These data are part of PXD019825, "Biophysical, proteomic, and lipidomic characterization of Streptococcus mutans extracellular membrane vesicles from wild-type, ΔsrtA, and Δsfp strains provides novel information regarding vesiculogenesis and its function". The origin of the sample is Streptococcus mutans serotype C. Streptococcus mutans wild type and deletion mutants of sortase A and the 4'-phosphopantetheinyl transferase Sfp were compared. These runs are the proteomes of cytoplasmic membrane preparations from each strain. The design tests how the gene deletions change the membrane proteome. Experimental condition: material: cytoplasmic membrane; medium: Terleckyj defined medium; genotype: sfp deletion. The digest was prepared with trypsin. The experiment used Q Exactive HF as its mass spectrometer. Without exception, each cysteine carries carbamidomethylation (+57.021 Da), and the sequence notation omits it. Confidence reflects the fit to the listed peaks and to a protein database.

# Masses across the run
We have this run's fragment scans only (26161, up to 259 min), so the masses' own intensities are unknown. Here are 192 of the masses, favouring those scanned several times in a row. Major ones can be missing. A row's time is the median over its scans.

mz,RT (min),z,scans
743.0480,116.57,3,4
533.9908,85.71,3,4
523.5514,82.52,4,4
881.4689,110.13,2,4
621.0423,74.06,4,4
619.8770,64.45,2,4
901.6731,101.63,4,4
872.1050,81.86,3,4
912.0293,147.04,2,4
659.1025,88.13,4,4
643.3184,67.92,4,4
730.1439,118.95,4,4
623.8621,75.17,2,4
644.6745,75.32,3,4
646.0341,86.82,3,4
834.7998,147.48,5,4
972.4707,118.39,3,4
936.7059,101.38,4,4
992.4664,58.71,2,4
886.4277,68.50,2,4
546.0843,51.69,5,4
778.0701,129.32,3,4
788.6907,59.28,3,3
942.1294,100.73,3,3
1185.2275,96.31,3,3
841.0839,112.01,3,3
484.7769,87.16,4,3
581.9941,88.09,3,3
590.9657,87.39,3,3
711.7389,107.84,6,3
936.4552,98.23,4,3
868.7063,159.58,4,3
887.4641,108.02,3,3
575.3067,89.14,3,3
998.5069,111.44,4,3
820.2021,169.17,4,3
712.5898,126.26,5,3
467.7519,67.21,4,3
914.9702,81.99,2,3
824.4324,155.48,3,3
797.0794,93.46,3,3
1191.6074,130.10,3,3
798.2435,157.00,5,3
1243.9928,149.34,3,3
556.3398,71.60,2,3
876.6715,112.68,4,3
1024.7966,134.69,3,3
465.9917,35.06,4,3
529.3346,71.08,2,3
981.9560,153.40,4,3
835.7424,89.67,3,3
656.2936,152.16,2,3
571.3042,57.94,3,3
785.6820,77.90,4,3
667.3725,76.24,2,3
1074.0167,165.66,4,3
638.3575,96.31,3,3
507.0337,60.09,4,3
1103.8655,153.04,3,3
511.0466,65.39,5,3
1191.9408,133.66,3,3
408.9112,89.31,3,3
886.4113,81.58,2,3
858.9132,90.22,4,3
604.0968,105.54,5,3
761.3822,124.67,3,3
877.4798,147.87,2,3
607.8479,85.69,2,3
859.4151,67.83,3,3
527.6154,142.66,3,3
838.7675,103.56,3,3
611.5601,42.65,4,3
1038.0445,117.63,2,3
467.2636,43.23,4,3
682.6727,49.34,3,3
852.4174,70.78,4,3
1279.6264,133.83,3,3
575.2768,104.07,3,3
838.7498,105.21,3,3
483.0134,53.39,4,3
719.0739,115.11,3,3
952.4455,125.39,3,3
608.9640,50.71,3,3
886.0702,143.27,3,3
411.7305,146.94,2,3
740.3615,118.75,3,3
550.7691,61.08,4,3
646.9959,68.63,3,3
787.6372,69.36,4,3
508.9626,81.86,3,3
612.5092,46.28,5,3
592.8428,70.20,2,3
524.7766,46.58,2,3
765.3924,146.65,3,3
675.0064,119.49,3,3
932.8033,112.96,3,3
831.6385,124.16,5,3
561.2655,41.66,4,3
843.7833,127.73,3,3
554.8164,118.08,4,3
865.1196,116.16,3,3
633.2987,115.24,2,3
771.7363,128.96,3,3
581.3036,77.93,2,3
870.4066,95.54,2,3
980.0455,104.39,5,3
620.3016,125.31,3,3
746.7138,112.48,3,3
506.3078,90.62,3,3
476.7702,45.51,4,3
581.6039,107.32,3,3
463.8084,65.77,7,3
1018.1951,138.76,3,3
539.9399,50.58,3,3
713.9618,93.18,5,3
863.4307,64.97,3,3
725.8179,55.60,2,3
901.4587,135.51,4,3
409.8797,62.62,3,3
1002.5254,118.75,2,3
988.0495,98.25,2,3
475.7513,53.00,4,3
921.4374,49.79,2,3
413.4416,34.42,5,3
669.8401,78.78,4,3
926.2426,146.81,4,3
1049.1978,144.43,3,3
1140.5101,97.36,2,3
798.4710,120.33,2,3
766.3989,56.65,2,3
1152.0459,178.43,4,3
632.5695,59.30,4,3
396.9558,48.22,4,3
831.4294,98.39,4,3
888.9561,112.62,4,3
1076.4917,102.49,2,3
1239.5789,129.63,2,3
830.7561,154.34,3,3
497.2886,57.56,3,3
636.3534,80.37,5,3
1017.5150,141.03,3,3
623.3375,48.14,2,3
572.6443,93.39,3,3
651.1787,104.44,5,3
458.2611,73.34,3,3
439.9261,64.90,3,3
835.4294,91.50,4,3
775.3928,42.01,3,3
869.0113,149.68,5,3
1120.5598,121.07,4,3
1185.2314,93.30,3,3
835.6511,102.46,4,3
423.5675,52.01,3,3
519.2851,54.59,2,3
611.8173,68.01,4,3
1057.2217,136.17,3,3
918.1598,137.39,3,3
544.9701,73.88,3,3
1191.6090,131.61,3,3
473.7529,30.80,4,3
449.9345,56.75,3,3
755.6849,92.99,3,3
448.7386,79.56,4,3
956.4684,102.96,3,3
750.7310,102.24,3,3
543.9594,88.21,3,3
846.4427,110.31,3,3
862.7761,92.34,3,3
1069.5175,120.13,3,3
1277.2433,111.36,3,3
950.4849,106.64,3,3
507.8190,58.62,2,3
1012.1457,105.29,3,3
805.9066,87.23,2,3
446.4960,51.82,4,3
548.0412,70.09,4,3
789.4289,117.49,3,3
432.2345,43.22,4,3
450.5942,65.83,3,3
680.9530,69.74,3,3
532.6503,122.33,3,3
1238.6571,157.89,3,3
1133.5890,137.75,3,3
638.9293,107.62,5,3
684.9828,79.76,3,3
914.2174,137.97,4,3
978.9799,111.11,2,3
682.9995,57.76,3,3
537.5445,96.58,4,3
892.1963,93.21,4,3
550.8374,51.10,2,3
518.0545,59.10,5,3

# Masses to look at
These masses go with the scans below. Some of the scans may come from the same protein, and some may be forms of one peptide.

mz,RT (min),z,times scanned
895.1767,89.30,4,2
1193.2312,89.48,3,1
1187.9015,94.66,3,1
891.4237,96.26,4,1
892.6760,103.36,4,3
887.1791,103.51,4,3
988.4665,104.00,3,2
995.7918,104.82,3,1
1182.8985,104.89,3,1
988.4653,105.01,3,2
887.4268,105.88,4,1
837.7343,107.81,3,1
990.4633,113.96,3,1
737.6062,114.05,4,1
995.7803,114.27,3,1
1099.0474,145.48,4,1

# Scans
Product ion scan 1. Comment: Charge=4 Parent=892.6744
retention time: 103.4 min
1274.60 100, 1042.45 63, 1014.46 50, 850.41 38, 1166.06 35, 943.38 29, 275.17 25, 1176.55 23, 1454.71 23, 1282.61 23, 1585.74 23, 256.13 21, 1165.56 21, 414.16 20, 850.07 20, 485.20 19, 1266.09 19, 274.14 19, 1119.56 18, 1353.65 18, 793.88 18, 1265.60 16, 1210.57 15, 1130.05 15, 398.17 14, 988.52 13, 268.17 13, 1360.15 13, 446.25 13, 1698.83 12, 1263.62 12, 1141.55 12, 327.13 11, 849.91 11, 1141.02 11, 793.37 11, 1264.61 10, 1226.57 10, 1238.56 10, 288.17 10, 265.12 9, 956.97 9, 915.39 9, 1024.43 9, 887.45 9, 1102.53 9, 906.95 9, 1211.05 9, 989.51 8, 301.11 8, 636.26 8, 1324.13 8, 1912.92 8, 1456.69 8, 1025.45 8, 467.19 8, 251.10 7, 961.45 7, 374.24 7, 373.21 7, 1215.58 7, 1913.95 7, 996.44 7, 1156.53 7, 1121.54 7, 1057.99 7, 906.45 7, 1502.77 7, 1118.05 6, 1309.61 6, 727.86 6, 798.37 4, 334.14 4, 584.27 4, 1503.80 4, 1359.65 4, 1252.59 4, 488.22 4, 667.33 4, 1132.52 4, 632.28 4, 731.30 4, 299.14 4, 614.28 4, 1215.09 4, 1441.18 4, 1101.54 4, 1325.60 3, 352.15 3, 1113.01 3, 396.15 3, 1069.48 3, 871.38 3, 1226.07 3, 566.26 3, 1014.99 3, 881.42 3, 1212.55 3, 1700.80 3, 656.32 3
Suggested sequence: unassigned

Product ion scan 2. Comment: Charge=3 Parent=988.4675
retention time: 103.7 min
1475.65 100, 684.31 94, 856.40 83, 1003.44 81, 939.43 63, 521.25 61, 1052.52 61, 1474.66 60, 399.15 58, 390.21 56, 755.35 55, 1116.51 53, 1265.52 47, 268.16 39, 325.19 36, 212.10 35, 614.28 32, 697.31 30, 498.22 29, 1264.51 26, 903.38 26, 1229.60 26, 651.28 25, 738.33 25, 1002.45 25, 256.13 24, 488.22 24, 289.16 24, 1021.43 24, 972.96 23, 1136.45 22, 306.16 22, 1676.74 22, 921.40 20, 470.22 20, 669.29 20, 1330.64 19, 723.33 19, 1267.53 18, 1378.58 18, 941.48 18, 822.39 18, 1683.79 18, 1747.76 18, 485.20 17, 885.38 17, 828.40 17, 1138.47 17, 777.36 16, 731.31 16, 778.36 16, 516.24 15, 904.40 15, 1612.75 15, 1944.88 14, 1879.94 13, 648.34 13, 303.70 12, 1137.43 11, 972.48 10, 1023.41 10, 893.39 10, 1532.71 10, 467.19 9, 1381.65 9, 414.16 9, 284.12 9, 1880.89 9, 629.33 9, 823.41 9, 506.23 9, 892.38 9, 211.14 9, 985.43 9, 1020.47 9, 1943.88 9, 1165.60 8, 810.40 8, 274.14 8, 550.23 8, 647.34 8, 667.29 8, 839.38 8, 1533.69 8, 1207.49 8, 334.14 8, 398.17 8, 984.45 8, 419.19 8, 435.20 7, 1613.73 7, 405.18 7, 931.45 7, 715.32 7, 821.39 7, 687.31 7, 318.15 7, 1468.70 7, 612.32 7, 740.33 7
Suggested sequence: TATYSYYAVPVAGSSDTLLM[Oxidation]TAYMTNR
ID confidence: 0.99
From: Levansucrase (ftf, P11701)
Fragment annotation: 289.16 (y2), 390.21 (y3), 521.25 (y4), 684.31 (y5), 755.35 (y6), 856.40 (y7), 1003.44 (y8), 1116.51 (y9), 1229.60 (y10), 1330.64 (y11), 723.33 (y12++), 1532.71 (y13), 1676.74 (y15), 1943.88 (y18), 972.48 (y18++), 274.14 (b3), 687.31 (b6), 921.40 (b8), 1020.47 (b9), 667.29 (y5-NH3), 738.33 (y6-NH3), 839.38 (y7-NH3), 939.43 (y8-CH4SO), 985.43 (y8-H2O), 1052.52 (y9-CH4SO), 1165.60 (y10-CH4SO), 1468.70 (y13-CH4SO), 1612.75 (y15-CH4SO), 256.13 (b3-H2O), 419.19 (b4-H2O), 506.23 (b5-H2O), 669.29 (b6-H2O), 903.38 (b8-H2O), 1002.45 (b9-H2O), 268.16 (int. AVP), 325.19 (int. PVAG), 398.17 (int. YYA), 414.16 (int. YSY), 467.19 (int. TAYM), 485.20 (int. SYYA), 1944.88 (y18 isotope)
Likely co-fragmented peptide: TFTTTLPNIPADDVPLGADEDENVEMR, 3+, precursor 987.46. Ions: 306.16 (y2), 435.20 (y3), 892.38 (y7), 1136.45 (y9), 1207.49 (y10), 1264.51 (y11), 1474.66 (y13)

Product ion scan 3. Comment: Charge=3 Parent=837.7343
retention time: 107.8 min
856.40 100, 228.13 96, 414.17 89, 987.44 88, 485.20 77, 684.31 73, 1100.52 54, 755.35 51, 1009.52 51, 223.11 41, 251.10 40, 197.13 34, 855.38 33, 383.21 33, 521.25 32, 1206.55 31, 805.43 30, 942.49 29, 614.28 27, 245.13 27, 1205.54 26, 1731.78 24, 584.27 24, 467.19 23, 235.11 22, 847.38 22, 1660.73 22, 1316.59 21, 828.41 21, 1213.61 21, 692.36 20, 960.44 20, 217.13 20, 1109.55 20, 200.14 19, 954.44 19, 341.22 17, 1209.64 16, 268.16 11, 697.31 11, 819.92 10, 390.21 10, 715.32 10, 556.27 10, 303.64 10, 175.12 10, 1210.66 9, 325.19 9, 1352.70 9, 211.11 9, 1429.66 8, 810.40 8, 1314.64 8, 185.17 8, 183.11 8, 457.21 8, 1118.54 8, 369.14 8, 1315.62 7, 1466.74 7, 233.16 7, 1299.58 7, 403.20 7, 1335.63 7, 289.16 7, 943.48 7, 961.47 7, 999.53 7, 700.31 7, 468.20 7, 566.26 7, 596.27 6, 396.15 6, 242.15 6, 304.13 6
Relative to scan 2, this peptide measures about 452.20 Da lighter. Recurring here: scan 2's y2, y3, y4, y5, y6 and y7.
Suggested sequence: SYYAVPVAGSSDTLLMTAYMTNR
ID confidence: 0.99
From: Levansucrase (ftf, P11701)
Fragment annotation: 175.12 (y1), 289.16 (y2), 390.21 (y3), 521.25 (y4), 684.31 (y5), 755.35 (y6), 856.40 (y7), 987.44 (y8), 1100.52 (y9), 1213.61 (y10), 1314.64 (y11), 251.10 (b2), 414.17 (b3), 485.20 (b4), 584.27 (b5), 396.15 (b3-H2O), 467.19 (b4-H2O), 566.26 (b5-H2O), 223.11 (a2), 457.21 (a4), 556.27 (a5), 197.13 (int. VP), 228.13 (int. VAG), 235.11 (int. YA), 268.16 (int. AVP), 304.13 (int. MTA), 325.19 (int. PVAG)

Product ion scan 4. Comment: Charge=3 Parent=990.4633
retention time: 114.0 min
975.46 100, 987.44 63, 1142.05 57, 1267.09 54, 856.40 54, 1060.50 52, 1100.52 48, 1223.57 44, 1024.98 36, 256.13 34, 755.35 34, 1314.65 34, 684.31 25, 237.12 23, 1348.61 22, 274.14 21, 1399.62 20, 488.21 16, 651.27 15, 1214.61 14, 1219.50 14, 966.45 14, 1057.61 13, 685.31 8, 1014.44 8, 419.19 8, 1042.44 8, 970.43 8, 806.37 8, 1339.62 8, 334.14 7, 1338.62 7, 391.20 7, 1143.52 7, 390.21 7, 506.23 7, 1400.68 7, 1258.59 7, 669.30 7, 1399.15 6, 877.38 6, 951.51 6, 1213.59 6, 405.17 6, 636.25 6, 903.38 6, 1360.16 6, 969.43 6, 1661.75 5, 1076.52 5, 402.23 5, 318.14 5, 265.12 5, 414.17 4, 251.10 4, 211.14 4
Relative to scan 2, the neutral mass is about 5.99 Da heavier. Shared peaks include scan 2's b3, y3, y5, y6 and y7. Shifted by that mass, divided by the ion's charge: that scan's y18++ to 975.46.
Suggested sequence: TATYSYYAVPVAGSSDTLLMTAYMTNR plus a sodium ion in place of a proton (+21.982 Da), site not determined
ID confidence: 0.90
From: Levansucrase (ftf, P11701)
Fragment annotation: 390.21 (y3), 684.31 (y5), 755.35 (y6), 856.40 (y7), 987.44 (y8), 1100.52 (y9), 1213.59 (y10), 1314.65 (y11), 877.38 (y16++), 975.46 (y18++), 1024.98 (y19++), 1060.50 (y20++), 1142.05 (y21++), 1223.57 (y22++), 1267.09 (y23++), 1348.61 (y24++), 1399.15 (y25++), 274.14 (b3), 969.43 (y8-H2O), 970.43 (y8-NH3), 966.45 (y18-H2O++), 1258.59 (y23-NH3++), 1339.62 (y24-H2O++), 256.13 (b3-H2O), 419.19 (b4-H2O), 506.23 (b5-H2O), 669.30 (b6-H2O), 903.38 (b8-H2O), 237.12 (int. TY-CO), 251.10 (int. YS), 265.12 (int. TY), 414.17 (int. YSY)

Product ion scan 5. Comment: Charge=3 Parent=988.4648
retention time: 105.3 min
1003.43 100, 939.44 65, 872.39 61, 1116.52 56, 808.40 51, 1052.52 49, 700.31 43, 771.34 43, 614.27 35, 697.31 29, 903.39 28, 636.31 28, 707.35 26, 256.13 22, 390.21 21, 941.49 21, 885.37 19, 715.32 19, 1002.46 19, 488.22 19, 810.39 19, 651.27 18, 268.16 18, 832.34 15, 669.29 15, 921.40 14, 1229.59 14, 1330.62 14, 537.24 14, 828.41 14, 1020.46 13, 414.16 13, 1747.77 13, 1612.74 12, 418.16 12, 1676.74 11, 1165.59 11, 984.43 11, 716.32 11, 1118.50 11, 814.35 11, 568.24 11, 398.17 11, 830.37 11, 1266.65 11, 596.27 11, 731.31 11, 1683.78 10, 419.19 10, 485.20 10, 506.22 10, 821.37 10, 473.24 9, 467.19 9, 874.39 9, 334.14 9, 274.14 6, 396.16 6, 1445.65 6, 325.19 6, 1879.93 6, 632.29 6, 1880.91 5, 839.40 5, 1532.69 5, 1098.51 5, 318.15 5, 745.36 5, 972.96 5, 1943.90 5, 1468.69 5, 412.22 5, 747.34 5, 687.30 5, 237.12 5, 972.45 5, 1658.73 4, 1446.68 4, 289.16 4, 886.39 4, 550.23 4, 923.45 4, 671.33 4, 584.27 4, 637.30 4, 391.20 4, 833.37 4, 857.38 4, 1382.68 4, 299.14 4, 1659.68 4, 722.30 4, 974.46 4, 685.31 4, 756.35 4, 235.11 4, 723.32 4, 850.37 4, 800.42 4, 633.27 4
Same precursor as scan 2, but 2 min later. A modification may sit on another residue here, which would move the fragments between the two sites. Recurring here: scan 2's y3, y8, y9, y10, y11, y13, y15 and y18.
Suggested sequence: TATYSYYAVPVAGSSDTLLMTAYM[Oxidation]TNR
ID confidence: 0.99
From: Levansucrase (ftf, P11701)
Fragment annotation: 289.16 (y2), 390.21 (y3), 537.24 (y4), 700.31 (y5), 771.34 (y6), 872.39 (y7), 1003.43 (y8), 1116.52 (y9), 1229.59 (y10), 1330.62 (y11), 1445.65 (y12), 1532.69 (y13), 1676.74 (y15), 1747.77 (y16), 874.39 (y16++), 1943.90 (y18), 972.45 (y18++), 274.14 (b3), 687.30 (b6), 850.37 (b7), 921.40 (b8), 1020.46 (b9), 473.24 (y4-CH4SO), 636.31 (y5-CH4SO), 707.35 (y6-CH4SO), 808.40 (y7-CH4SO), 939.44 (y8-CH4SO), 1052.52 (y9-CH4SO), 1098.51 (y9-H2O), 1165.59 (y10-CH4SO), 1266.65 (y11-CH4SO), 1468.69 (y13-CH4SO), 1658.73 (y15-H2O), 830.37 (y15-NH3++), 256.13 (b3-H2O), 419.19 (b4-H2O), 506.22 (b5-H2O), 669.29 (b6-H2O), 832.34 (b7-H2O), 903.39 (b8-H2O), 1002.46 (b9-H2O), 235.11 (int. YA), 268.16 (int. AVP), 325.19 (int. PVAG), 396.16 (int. YSY-H2O), 412.22 (int. PVAGS), 414.16 (int. YSY), 467.19 (int. MTAY), 485.20 (int. SYYA)

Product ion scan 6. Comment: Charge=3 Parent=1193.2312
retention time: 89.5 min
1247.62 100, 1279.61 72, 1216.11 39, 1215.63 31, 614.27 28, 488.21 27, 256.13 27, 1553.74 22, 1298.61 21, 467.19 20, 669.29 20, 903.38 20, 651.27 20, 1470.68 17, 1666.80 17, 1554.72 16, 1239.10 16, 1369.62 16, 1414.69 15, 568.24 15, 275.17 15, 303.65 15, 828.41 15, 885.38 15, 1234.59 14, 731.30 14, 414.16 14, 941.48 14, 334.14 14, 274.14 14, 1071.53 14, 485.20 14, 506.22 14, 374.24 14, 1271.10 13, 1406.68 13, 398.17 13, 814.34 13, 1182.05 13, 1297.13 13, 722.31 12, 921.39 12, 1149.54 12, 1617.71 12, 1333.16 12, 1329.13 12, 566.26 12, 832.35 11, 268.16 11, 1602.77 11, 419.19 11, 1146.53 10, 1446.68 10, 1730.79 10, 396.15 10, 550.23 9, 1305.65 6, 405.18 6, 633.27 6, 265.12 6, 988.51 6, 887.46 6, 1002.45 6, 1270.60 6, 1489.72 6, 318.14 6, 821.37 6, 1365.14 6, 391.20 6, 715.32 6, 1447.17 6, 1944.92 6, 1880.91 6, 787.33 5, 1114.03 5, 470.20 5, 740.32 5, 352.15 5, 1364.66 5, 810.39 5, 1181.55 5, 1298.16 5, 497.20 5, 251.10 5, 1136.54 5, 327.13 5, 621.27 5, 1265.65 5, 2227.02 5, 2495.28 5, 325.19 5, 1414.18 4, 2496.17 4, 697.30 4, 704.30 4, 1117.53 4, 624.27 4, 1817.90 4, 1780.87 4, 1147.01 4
Compared with scan 2, the neutral mass is about 614.29 Da heavier. Recurring here: scan 2's b3 and b8. Shifted by that mass: that scan's y5 to 1298.61 (y11 here), y6 to 1369.62 (y12 here), y7 to 1470.68 (y13 here), y8 to 1617.71 (y14 here), y9 to 1730.79 (y15 here).
Suggested sequence: TATYSYYAVPVAGSSDTLLM[Oxidation]TAYM[Oxidation]TNRNEVAGK
ID confidence: 0.90
From: Levansucrase (ftf, P11701)
Fragment annotation: 275.17 (y3), 374.24 (y4), 887.46 (y8), 988.51 (y9), 1298.61 (y11), 1369.62 (y12), 1470.68 (y13), 1617.71 (y14), 1730.79 (y15), 1944.92 (y17), 1181.55 (y22++), 1279.61 (y24++), 1329.13 (y25++), 1364.66 (y26++), 274.14 (b3), 921.39 (b8), 1117.53 (b10), 1305.65 (y12-CH4SO), 1406.68 (y13-CH4SO), 1666.80 (y15-CH4SO), 1149.54 (y22-CH4SO++), 1270.60 (y24-H2O++), 1271.10 (y24-NH3++), 256.13 (b3-H2O), 419.19 (b4-H2O), 506.22 (b5-H2O), 669.29 (b6-H2O), 832.35 (b7-H2O), 903.38 (b8-H2O), 1002.45 (b9-H2O), 268.16 (int. AVP), 396.15 (int. YSY-H2O), 398.17 (int. YYA), 414.16 (int. YSY), 485.20 (int. SYYA), 1182.05 (y22++ isotope)

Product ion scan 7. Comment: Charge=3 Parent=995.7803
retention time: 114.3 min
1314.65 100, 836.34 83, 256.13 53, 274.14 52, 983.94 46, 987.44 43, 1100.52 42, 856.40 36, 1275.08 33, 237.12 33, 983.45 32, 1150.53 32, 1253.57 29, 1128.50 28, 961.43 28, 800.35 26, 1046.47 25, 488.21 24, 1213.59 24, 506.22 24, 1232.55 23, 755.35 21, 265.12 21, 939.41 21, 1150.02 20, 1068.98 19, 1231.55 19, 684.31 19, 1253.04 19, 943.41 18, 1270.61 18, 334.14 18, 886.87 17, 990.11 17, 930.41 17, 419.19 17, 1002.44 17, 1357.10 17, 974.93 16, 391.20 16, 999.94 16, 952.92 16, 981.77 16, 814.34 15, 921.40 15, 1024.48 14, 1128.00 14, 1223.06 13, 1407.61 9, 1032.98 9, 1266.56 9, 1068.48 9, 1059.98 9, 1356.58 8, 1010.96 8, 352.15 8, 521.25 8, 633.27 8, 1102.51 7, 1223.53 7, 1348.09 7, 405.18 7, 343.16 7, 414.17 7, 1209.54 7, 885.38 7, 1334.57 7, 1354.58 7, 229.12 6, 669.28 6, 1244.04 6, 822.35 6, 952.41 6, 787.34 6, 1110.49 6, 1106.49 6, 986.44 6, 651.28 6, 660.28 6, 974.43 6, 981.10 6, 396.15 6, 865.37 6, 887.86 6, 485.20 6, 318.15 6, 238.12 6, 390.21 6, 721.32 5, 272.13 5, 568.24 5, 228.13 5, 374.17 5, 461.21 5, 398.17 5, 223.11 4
Relative to scan 4, the neutral mass is about 15.95 Da heavier. Shared peaks include scan 4's y3, y5, y6, y7, y8, y9, y10 and y11. Shifted by that mass, divided by the ion's charge: that scan's y18++ to 983.45, y19++ to 1032.98, y20++ to 1068.48, y21++ to 1150.02, y22++ to 1231.55.
Suggested sequence: TATYSYYAVPVAGSSDTLLMTAYMTNR and a calcium ion in place of two protons (+37.947 Da), position not fixed by the fragments
ID confidence: 0.90
From: Levansucrase (ftf, P11701)
Fragment annotation: 390.21 (y3), 521.25 (y4), 684.31 (y5), 755.35 (y6), 856.40 (y7), 987.44 (y8), 1100.52 (y9), 1213.59 (y10), 1314.65 (y11), 885.38 (y16++), 983.45 (y18++), 1032.98 (y19++), 1068.48 (y20++), 1150.02 (y21++), 1231.55 (y22++), 1275.08 (y23++), 1356.58 (y24++), 274.14 (b3), 921.40 (b8), 272.13 (y2-NH3), 974.43 (y18-H2O++), 974.93 (y18-NH3++), 1024.48 (y19-NH3++), 1059.98 (y20-NH3++), 1223.06 (y22-NH3++), 1266.56 (y23-NH3++), 1348.09 (y24-NH3++), 256.13 (b3-H2O), 419.19 (b4-H2O), 506.22 (b5-H2O), 669.28 (b6-H2O), 1002.44 (b9-H2O), 990.11 (p-NH3+++), 228.13 (int. VAG), 237.12 (int. TY-CO), 265.12 (int. TY), 334.14 (int. TYS-H2O), 352.15 (int. TYS), 396.15 (int. YSY-H2O), 398.17 (int. YYA), 414.17 (int. YSY), 485.20 (int. SYYA), 1068.98 (y20++ isotope)

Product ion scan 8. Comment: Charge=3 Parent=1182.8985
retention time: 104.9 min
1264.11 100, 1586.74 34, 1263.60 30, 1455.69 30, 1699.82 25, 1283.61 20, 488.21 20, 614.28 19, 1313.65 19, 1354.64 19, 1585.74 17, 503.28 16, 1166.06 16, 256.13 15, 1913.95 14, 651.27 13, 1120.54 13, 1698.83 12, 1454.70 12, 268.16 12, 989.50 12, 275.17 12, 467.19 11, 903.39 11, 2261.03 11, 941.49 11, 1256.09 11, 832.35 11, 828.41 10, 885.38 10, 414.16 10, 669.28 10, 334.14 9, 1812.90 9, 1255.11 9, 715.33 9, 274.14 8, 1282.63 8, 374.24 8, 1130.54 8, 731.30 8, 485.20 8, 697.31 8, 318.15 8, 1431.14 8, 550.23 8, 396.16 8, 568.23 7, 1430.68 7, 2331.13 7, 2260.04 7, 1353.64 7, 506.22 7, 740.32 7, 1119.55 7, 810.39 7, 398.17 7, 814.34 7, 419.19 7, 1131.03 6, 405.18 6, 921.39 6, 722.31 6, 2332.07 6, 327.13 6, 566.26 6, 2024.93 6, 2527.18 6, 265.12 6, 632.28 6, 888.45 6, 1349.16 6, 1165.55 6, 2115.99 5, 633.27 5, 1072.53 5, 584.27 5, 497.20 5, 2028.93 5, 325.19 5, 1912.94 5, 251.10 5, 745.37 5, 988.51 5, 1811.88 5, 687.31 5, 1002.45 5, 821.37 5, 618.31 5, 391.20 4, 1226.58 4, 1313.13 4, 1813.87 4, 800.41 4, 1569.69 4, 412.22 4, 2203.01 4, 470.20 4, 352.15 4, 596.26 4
Compared with scan 6, this peptide measures about 31.00 Da lighter. The peaks in common include scan 6's b3, b8, y3 and y4. Shifted by that mass, divided by the ion's charge: that scan's y14 to 1586.74, y15 to 1699.82, y17 to 1913.95, y22++ to 1166.06, y24++ to 1264.11.
Suggested sequence: TATYSYYAVPVAGSSDTLLMTAYMTNRN[Deamidated]EVAGK
ID confidence: 0.95
From: Levansucrase (ftf, P11701)
Fragment annotation: 275.17 (y3), 374.24 (y4), 503.28 (y5), 618.31 (y6), 888.45 (y8), 989.50 (y9), 1120.54 (y10), 1283.61 (y11), 1354.64 (y12), 1455.69 (y13), 1586.74 (y14), 1699.82 (y15), 1812.90 (y16), 1913.95 (y17), 2115.99 (y19), 2203.01 (y20), 2260.04 (y21), 1130.54 (y21++), 2331.13 (y22), 1166.06 (y22++), 2527.18 (y24), 1264.11 (y24++), 1313.65 (y25++), 1349.16 (y26++), 1430.68 (y27++), 274.14 (b3), 687.31 (b6), 921.39 (b8), 1569.69 (y14-NH3), 1255.11 (y24-H2O++), 256.13 (b3-H2O), 419.19 (b4-H2O), 506.22 (b5-H2O), 669.28 (b6-H2O), 832.35 (b7-H2O), 903.39 (b8-H2O), 1002.45 (b9-H2O), 251.10 (int. YS), 265.12 (int. TY), 268.16 (int. AVP), 325.19 (int. PVAG), 327.13 (int. YY), 334.14 (int. TYS-H2O), 352.15 (int. TYS), 396.16 (int. YMT), 398.17 (int. YYA), 412.22 (int. PVAGS), 414.16 (int. YSY), 467.19 (int. MTAY), 485.20 (int. SYYA), 2261.03 (y21 isotope)

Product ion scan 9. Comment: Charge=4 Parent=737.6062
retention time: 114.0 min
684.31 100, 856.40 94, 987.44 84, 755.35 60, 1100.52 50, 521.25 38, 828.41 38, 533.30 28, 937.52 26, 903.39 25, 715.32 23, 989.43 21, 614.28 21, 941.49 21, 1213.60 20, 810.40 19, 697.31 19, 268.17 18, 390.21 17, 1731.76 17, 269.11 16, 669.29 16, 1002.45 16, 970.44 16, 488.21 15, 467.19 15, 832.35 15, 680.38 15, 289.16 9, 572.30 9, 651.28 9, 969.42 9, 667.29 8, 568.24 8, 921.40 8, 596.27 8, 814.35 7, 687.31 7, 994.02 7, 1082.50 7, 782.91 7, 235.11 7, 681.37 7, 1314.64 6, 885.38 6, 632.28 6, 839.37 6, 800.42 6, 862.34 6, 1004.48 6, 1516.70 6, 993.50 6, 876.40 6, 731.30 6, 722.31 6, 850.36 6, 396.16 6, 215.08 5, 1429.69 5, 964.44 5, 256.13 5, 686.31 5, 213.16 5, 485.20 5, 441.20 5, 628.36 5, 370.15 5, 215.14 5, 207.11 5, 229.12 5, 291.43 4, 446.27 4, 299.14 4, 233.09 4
Against scan 5, the neutral mass is about 15.98 Da lighter. Shared peaks include that scan's b6, b7, b8, y2 and y3. Shifted by that mass: that scan's y5 to 684.31, y6 to 755.35, y7 to 856.40, y8 to 987.44, y9 to 1100.52.
Suggested sequence: TATYSYYAVPVAGSSDTLLMTAYMTNR
ID confidence: 0.90
From: Levansucrase (ftf, P11701)
Fragment annotation: 289.16 (y2), 390.21 (y3), 521.25 (y4), 684.31 (y5), 755.35 (y6), 856.40 (y7), 987.44 (y8), 1100.52 (y9), 1213.60 (y10), 1314.64 (y11), 1429.69 (y12), 1516.70 (y13), 687.31 (b6), 850.36 (b7), 921.40 (b8), 667.29 (y5-NH3), 839.37 (y7-NH3), 969.42 (y8-H2O), 1082.50 (y9-H2O), 256.13 (b3-H2O), 669.29 (b6-H2O), 832.35 (b7-H2O), 903.39 (b8-H2O), 1002.45 (b9-H2O), 207.11 (int. YA-CO), 215.08 (int. MT-H2O), 215.14 (int. TL), 233.09 (int. MT), 235.11 (int. YA), 268.17 (int. AVP), 396.16 (int. YMT), 467.19 (int. MTAY)

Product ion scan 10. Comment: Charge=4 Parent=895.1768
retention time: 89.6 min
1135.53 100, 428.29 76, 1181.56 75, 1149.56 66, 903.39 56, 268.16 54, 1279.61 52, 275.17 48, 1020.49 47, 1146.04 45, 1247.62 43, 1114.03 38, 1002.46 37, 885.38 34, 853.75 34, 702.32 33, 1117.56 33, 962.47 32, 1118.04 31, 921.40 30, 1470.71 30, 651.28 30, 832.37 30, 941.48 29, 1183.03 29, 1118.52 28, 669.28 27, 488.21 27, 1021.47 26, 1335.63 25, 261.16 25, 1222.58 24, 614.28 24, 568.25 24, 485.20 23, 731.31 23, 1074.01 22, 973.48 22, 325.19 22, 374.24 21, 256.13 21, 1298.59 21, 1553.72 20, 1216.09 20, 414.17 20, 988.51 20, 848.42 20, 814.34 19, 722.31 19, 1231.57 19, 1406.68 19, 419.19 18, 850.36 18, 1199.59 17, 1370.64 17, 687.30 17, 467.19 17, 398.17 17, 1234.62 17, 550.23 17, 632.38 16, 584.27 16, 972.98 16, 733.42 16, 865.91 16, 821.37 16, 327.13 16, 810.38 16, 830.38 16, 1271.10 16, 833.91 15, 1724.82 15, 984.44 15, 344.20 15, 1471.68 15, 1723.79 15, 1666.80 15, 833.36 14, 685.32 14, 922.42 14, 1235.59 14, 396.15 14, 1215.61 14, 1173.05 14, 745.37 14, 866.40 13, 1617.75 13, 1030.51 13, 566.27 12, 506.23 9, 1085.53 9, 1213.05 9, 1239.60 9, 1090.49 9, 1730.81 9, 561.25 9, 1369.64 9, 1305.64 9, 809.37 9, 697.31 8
Same neutral mass as scan 6, in a different charge state and at about the same time. Shared peaks include that scan's y3, y4, y9, y11, y12, y15, y22++ and y24++.
Suggested sequence: TATYSYYAVPVAGSSDTLLM[Oxidation]TAYM[Oxidation]TNRNEVAGK
ID confidence: 0.99
From: Levansucrase (ftf, P11701)
Fragment annotation: 275.17 (y3), 374.24 (y4), 988.51 (y9), 1298.59 (y11), 1369.64 (y12), 685.32 (y12++), 1470.71 (y13), 1617.75 (y14), 809.37 (y14++), 1730.81 (y15), 865.91 (y15++), 972.98 (y17++), 1074.01 (y19++), 745.37 (y20+++), 1146.04 (y21++), 1181.56 (y22++), 1279.61 (y24++), 687.30 (b6), 850.36 (b7), 921.40 (b8), 1117.56 (y10-H2O), 1118.52 (y10-NH3), 1234.62 (y11-CH4SO), 833.91 (y15-CH4SO++), 1021.47 (y18-H2O++), 1114.03 (y21-CH4SO++), 1149.56 (y22-CH4SO++), 1173.05 (y22-NH3++), 1222.58 (y23-NH3++), 1247.62 (y24-CH4SO++), 1271.10 (y24-NH3++), 256.13 (b3-H2O), 419.19 (b4-H2O), 506.23 (b5-H2O), 669.28 (b6-H2O), 903.39 (b8-H2O), 1002.46 (b9-H2O), 268.16 (int. AVP), 325.19 (int. PVAG), 396.15 (int. YSY-H2O), 398.17 (int. YYA), 414.17 (int. YSY), 485.20 (int. SYYA), 973.48 (y17++ isotope)

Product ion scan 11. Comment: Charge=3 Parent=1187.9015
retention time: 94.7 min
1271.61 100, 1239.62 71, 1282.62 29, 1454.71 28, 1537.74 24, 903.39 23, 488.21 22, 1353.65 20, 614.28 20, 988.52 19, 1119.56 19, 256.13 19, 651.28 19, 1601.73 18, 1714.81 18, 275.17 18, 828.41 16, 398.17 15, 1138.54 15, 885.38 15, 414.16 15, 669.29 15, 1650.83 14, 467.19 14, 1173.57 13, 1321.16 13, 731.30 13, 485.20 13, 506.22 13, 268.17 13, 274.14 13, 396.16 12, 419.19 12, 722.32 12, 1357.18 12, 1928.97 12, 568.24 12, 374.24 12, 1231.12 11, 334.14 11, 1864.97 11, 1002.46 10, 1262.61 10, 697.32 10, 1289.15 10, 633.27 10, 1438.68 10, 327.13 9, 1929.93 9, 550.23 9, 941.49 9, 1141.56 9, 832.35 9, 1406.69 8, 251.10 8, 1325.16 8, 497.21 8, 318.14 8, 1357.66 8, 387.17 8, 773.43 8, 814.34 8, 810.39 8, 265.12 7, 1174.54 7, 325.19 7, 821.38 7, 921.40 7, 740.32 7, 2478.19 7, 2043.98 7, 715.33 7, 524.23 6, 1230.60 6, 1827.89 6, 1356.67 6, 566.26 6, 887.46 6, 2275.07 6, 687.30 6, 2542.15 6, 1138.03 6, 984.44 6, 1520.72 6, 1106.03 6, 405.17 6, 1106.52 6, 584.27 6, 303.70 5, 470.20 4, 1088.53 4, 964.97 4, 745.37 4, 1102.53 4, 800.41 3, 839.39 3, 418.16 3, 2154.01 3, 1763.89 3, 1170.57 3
Compared with scan 6, this peptide measures about 15.99 Da lighter. Recurring here: that scan's b3, b8, y3, y4, y8 and y9. Shifted by that mass: that scan's y11 to 1282.62, y12 to 1353.65, y13 to 1454.71, y14 to 1601.73, y15 to 1714.81.
Suggested sequence: TATYSYYAVPVAGSSDTLLM[Oxidation]TAYMTNRNEVAGK
ID confidence: 0.99
From: Levansucrase (ftf, P11701)
Fragment annotation: 275.17 (y3), 374.24 (y4), 773.43 (y7), 887.46 (y8), 988.52 (y9), 1119.56 (y10), 1282.62 (y11), 1353.65 (y12), 1454.71 (y13), 1601.73 (y14), 1714.81 (y15), 1827.89 (y16), 1928.97 (y17), 964.97 (y17++), 2043.98 (y18), 2275.07 (y21), 1138.03 (y21++), 1173.57 (y22++), 1271.61 (y24++), 1321.16 (y25++), 1356.67 (y26++), 274.14 (b3), 524.23 (b5), 687.30 (b6), 921.40 (b8), 1102.53 (y10-NH3), 1537.74 (y14-CH4SO), 1650.83 (y15-CH4SO), 1864.97 (y17-CH4SO), 1106.03 (y21-CH4SO++), 1141.56 (y22-CH4SO++), 1239.62 (y24-CH4SO++), 1262.61 (y24-H2O++), 1289.15 (y25-CH4SO++), 256.13 (b3-H2O), 419.19 (b4-H2O), 506.22 (b5-H2O), 669.29 (b6-H2O), 832.35 (b7-H2O), 903.39 (b8-H2O), 1002.46 (b9-H2O), 251.10 (int. YS), 265.12 (int. TY), 268.17 (int. AVP), 325.19 (int. PVAG), 327.13 (int. YY), 396.16 (int. YMT), 398.17 (int. YYA), 414.16 (int. YSY), 467.19 (int. TAYM), 485.20 (int. SYYA), 1138.54 (y21++ isotope), 1357.18 (y26++ isotope)

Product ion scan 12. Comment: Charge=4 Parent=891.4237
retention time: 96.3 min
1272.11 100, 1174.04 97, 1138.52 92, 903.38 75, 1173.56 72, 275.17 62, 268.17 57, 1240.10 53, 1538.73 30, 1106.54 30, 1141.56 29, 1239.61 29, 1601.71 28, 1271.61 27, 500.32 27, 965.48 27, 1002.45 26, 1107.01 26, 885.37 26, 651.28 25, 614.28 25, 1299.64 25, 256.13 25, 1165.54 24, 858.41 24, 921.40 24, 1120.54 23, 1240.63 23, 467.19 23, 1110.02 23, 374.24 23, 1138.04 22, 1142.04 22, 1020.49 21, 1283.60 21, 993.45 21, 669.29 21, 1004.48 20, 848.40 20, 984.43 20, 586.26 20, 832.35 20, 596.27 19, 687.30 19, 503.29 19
Against scan 11, this peptide measures about 0.98 Da heavier. Shared peaks include scan 11's b6, b8, y3 and y4. Shifted by that mass, divided by the ion's charge: scan 11's y10 to 1120.54, y11 to 1283.60, y17++ to 965.48, y21++ to 1138.52, y22++ to 1174.04.
Suggested sequence: TATYSYYAVPVAGSSDTLLM[Oxidation]TAYMTNRN[Deamidated]EVAGK
ID confidence: 0.55
Lower-ranked matches: TATYSYYAVPVAGSSDTLLM[Oxidation]TAYMTN[Deamidated]RNEVAGK (confidence 0.30)
The peaks do not settle the modification site.
From: Levansucrase (ftf, P11701)
Fragment annotation (top candidate): 275.17 (y3), 374.24 (y4), 503.29 (y5), 1120.54 (y10), 1283.60 (y11), 858.41 (y15++), 965.48 (y17++), 1110.02 (y20++), 1138.52 (y21++), 1174.04 (y22++), 1272.11 (y24++), 848.40 (y24+++), 687.30 (b6), 921.40 (b8), 1538.73 (y14-CH4SO), 1142.04 (y22-CH4SO++), 1165.54 (y22-NH3++), 1240.10 (y24-CH4SO++), 256.13 (b3-H2O), 669.29 (b6-H2O), 832.35 (b7-H2O), 903.38 (b8-H2O), 1002.45 (b9-H2O), 268.17 (int. AVP)

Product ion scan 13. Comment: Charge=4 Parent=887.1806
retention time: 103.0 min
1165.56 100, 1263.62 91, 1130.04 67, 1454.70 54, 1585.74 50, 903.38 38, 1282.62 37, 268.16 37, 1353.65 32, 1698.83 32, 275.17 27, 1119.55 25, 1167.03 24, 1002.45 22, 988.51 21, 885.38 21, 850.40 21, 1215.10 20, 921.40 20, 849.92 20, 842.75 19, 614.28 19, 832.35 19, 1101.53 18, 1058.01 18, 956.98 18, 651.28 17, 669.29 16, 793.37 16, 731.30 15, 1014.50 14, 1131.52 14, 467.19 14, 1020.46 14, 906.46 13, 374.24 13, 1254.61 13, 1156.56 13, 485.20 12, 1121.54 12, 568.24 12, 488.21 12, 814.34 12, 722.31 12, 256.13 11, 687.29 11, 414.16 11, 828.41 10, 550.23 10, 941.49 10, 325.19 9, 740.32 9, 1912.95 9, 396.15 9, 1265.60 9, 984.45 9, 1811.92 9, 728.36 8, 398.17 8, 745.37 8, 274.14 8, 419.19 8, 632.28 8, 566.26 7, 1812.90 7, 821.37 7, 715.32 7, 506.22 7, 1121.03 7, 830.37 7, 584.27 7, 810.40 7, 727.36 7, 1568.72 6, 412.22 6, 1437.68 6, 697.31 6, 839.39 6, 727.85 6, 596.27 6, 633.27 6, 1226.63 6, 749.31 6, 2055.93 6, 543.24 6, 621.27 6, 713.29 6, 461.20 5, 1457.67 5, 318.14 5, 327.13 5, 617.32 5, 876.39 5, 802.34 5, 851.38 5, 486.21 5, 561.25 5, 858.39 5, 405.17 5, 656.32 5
Against scan 8, the neutral mass is about 0.98 Da lighter. The peaks in common include that scan's b3, b6, b8, y3 and y4. Shifted by that mass: that scan's y6 to 617.32, y9 to 988.51, y10 to 1119.55, y11 to 1282.62, y12 to 1353.65.
Suggested sequence: TATYSYYAVPVAGSSDTLLMTAYMTNRNEVAGK
ID confidence: 0.99
From: Levansucrase (ftf, P11701)
Fragment annotation: 275.17 (y3), 374.24 (y4), 617.32 (y6), 988.51 (y9), 1119.55 (y10), 1282.62 (y11), 1353.65 (y12), 1454.70 (y13), 727.85 (y13++), 1585.74 (y14), 793.37 (y14++), 1698.83 (y15), 849.92 (y15++), 1811.92 (y16), 906.46 (y16++), 1912.95 (y17), 956.98 (y17++), 1014.50 (y18++), 1058.01 (y19++), 1101.53 (y20++), 1130.04 (y21++), 1165.56 (y22++), 1215.10 (y23++), 810.40 (y23+++), 1263.62 (y24++), 842.75 (y24+++), 274.14 (b3), 687.29 (b6), 921.40 (b8), 1020.46 (b9), 1265.60 (y11-NH3), 1437.68 (y13-NH3), 1568.72 (y14-NH3), 1121.03 (y21-H2O++), 1156.56 (y22-H2O++), 1254.61 (y24-H2O++), 256.13 (b3-H2O), 419.19 (b4-H2O), 506.22 (b5-H2O), 669.29 (b6-H2O), 832.35 (b7-H2O), 903.38 (b8-H2O), 1002.45 (b9-H2O), 268.16 (int. AVP), 325.19 (int. PVAG), 327.13 (int. YY), 396.15 (int. YSY-H2O), 398.17 (int. YYA), 412.22 (int. PVAGS), 414.16 (int. YSY), 485.20 (int. SYYA), 728.36 (y13++ isotope)

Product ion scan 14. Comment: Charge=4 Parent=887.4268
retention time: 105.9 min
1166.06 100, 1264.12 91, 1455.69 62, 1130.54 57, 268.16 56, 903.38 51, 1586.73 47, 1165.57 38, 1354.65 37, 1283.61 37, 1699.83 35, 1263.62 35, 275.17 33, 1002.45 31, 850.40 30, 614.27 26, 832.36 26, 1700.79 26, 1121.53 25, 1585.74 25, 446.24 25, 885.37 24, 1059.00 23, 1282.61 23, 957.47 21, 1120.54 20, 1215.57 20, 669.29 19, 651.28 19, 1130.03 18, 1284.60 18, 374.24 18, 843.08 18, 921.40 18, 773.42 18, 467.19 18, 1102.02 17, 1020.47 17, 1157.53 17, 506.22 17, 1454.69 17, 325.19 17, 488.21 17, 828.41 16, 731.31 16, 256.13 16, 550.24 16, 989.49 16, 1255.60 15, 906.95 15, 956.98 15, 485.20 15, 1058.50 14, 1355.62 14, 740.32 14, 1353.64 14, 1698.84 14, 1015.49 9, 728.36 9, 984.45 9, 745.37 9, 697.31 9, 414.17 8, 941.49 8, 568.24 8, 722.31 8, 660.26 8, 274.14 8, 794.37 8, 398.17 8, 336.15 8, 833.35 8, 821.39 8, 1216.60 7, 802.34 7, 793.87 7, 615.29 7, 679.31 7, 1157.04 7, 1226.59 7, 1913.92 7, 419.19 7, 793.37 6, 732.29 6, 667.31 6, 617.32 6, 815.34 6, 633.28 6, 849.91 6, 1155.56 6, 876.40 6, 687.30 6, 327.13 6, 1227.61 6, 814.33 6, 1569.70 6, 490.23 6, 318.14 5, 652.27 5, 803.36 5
The same neutral mass as scan 8, at another charge. A modification may sit on another residue here, which would move the fragments between the two sites. Shared peaks include scan 8's y12, y13, y14, y15, y17, y21++, y22++ and y24++.
Suggested sequence: TATYSYYAVPVAGSSDTLLMTAYMTN[Deamidated]RNEVAGK
ID confidence: 0.95
From: Levansucrase (ftf, P11701)
Fragment annotation: 275.17 (y3), 374.24 (y4), 617.32 (y6), 773.42 (y7), 989.49 (y9), 1120.54 (y10), 1283.61 (y11), 1354.65 (y12), 1455.69 (y13), 728.36 (y13++), 1586.73 (y14), 793.87 (y14++), 1699.83 (y15), 850.40 (y15++), 906.95 (y16++), 1913.92 (y17), 957.47 (y17++), 1058.50 (y19++), 1102.02 (y20++), 1130.54 (y21++), 1166.06 (y22++), 1215.57 (y23++), 1264.12 (y24++), 843.08 (y24+++), 274.14 (b3), 687.30 (b6), 921.40 (b8), 1020.47 (b9), 1216.60 (b11), 1700.79 (b32++), 1569.70 (y14-NH3), 1121.53 (y21-H2O++), 1157.04 (y22-H2O++), 1157.53 (y22-NH3++), 1255.60 (y24-NH3++), 256.13 (b3-H2O), 419.19 (b4-H2O), 506.22 (b5-H2O), 669.29 (b6-H2O), 832.36 (b7-H2O), 903.38 (b8-H2O), 1002.45 (b9-H2O), 268.16 (int. AVP), 318.14 (int. ATY-H2O), 325.19 (int. PVAG), 327.13 (int. YY), 336.15 (int. ATY), 398.17 (int. YYA), 414.17 (int. YSY), 485.20 (int. SYYA), 794.37 (y14++ isotope), 1059.00 (y19++ isotope)

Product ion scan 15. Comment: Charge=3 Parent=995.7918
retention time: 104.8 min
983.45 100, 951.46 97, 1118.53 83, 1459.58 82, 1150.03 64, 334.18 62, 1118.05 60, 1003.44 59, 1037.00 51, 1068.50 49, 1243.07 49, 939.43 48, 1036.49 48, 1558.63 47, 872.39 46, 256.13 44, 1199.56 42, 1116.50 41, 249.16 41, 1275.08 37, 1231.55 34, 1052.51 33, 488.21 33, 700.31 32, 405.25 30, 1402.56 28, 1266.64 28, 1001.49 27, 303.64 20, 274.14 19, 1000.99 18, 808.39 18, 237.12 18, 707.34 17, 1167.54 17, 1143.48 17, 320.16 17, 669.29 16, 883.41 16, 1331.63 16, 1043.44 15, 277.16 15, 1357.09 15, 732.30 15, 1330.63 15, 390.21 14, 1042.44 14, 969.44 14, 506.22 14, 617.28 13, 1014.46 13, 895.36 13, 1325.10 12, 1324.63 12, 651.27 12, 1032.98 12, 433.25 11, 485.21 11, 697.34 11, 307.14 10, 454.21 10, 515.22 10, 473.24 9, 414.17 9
Relative to scan 4, the neutral mass is about 15.99 Da heavier. Recurring here: scan 4's b3 and y3. Moved by the same mass: that scan's y5 to 700.31, y7 to 872.39, y8 to 1003.44, y9 to 1116.50, y11 to 1330.63.
Suggested sequence: TATYSYYAVPVAGSSDTLLMTAYM[Oxidation]TNR, carrying a sodium ion in place of a proton (+21.982 Da) at an undetermined site
ID confidence: 0.90
From: Levansucrase (ftf, P11701)
Fragment annotation: 390.21 (y3), 700.31 (y5), 872.39 (y7), 1003.44 (y8), 1116.50 (y9), 1330.63 (y11), 983.45 (y18++), 1032.98 (y19++), 1068.50 (y20++), 1150.03 (y21++), 1231.55 (y22++), 1275.08 (y23++), 274.14 (b3), 473.24 (y4-CH4SO), 707.34 (y6-CH4SO), 808.39 (y7-CH4SO), 939.43 (y8-CH4SO), 1052.51 (y9-CH4SO), 1266.64 (y11-CH4SO), 951.46 (y18-CH4SO++), 1000.99 (y19-CH4SO++), 1199.56 (y22-CH4SO++), 256.13 (b3-H2O), 506.22 (b5-H2O), 669.29 (b6-H2O), 334.18 (int. YAV), 414.17 (int. YSY), 1001.49 (y19-CH4SO++ isotope), 1331.63 (y11 isotope)

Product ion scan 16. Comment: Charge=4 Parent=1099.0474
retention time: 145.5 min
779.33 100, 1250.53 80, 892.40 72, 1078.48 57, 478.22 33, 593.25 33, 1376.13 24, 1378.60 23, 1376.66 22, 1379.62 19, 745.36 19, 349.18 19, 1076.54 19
Suggested sequence: GKNSTWAPSFLIQVLPDGTTKVLAEMTQQGDWIWDESSR isolated at M+1
ID confidence: 0.50
Lower-ranked matches: GKNSTWAPSFLIQVLPDGTTKVLAEMTQ[Deamidated]QGDWIWDESSR (confidence 0.05)
Deamidation and a 13C precursor both add about 1 Da.
From: Levansucrase (ftf, P11701), if the peptide is right
Fragment annotation (top candidate): 349.18 (y3), 478.22 (y4), 593.25 (y5), 779.33 (y6), 892.40 (y7), 1078.48 (y8), 1250.53 (y10), 1378.60 (y11), 745.36 (b7)

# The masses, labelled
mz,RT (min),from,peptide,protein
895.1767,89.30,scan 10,TATYSYYAVPVAGSSDTLLM[Oxidation]TAYM[Oxidation]TNRNEVAGK,ftf
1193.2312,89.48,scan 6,TATYSYYAVPVAGSSDTLLM[Oxidation]TAYM[Oxidation]TNRNEVAGK,ftf
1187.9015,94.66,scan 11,TATYSYYAVPVAGSSDTLLM[Oxidation]TAYMTNRNEVAGK,ftf
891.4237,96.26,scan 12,TATYSYYAVPVAGSSDTLLM[Oxidation]TAYMTNRN[Deamidated]EVAGK (site uncertain),ftf
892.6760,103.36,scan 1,unknown,-
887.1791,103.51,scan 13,TATYSYYAVPVAGSSDTLLMTAYMTNRNEVAGK,ftf
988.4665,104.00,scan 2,TATYSYYAVPVAGSSDTLLM[Oxidation]TAYMTNR,ftf
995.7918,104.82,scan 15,"TATYSYYAVPVAGSSDTLLMTAYM[Oxidation]TNR plus a sodium ion in place of a proton (+21.982 Da), site not determined",ftf
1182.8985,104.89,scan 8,TATYSYYAVPVAGSSDTLLMTAYMTNRN[Deamidated]EVAGK,ftf
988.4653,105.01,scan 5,TATYSYYAVPVAGSSDTLLMTAYM[Oxidation]TNR,ftf
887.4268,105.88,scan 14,TATYSYYAVPVAGSSDTLLMTAYMTN[Deamidated]RNEVAGK,ftf
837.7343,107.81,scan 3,SYYAVPVAGSSDTLLMTAYMTNR,ftf
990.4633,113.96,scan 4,TATYSYYAVPVAGSSDTLLMTAYMTNR with a sodium ion in place of a proton (+21.982 Da); the site is not settled,ftf
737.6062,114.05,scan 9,TATYSYYAVPVAGSSDTLLMTAYMTNR,ftf
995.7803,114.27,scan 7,TATYSYYAVPVAGSSDTLLMTAYMTNR with a calcium ion in place of two protons (+37.947 Da); the site is not settled,ftf
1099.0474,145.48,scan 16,GKNSTWAPSFLIQVLPDGTTKVLAEMTQQGDWIWDESSR isolated at M+1 (uncertain),"ftf, if the peptide is right"

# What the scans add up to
- Scans 2, 3, 4, 5, 6, 7, 8, 9, 10, 11, 12, 13, 14 and 15: 3 peptides of Levansucrase (ftf, P11701). These scans cover residues 572-604 of its 795 residues. Scan 16 may belong here too.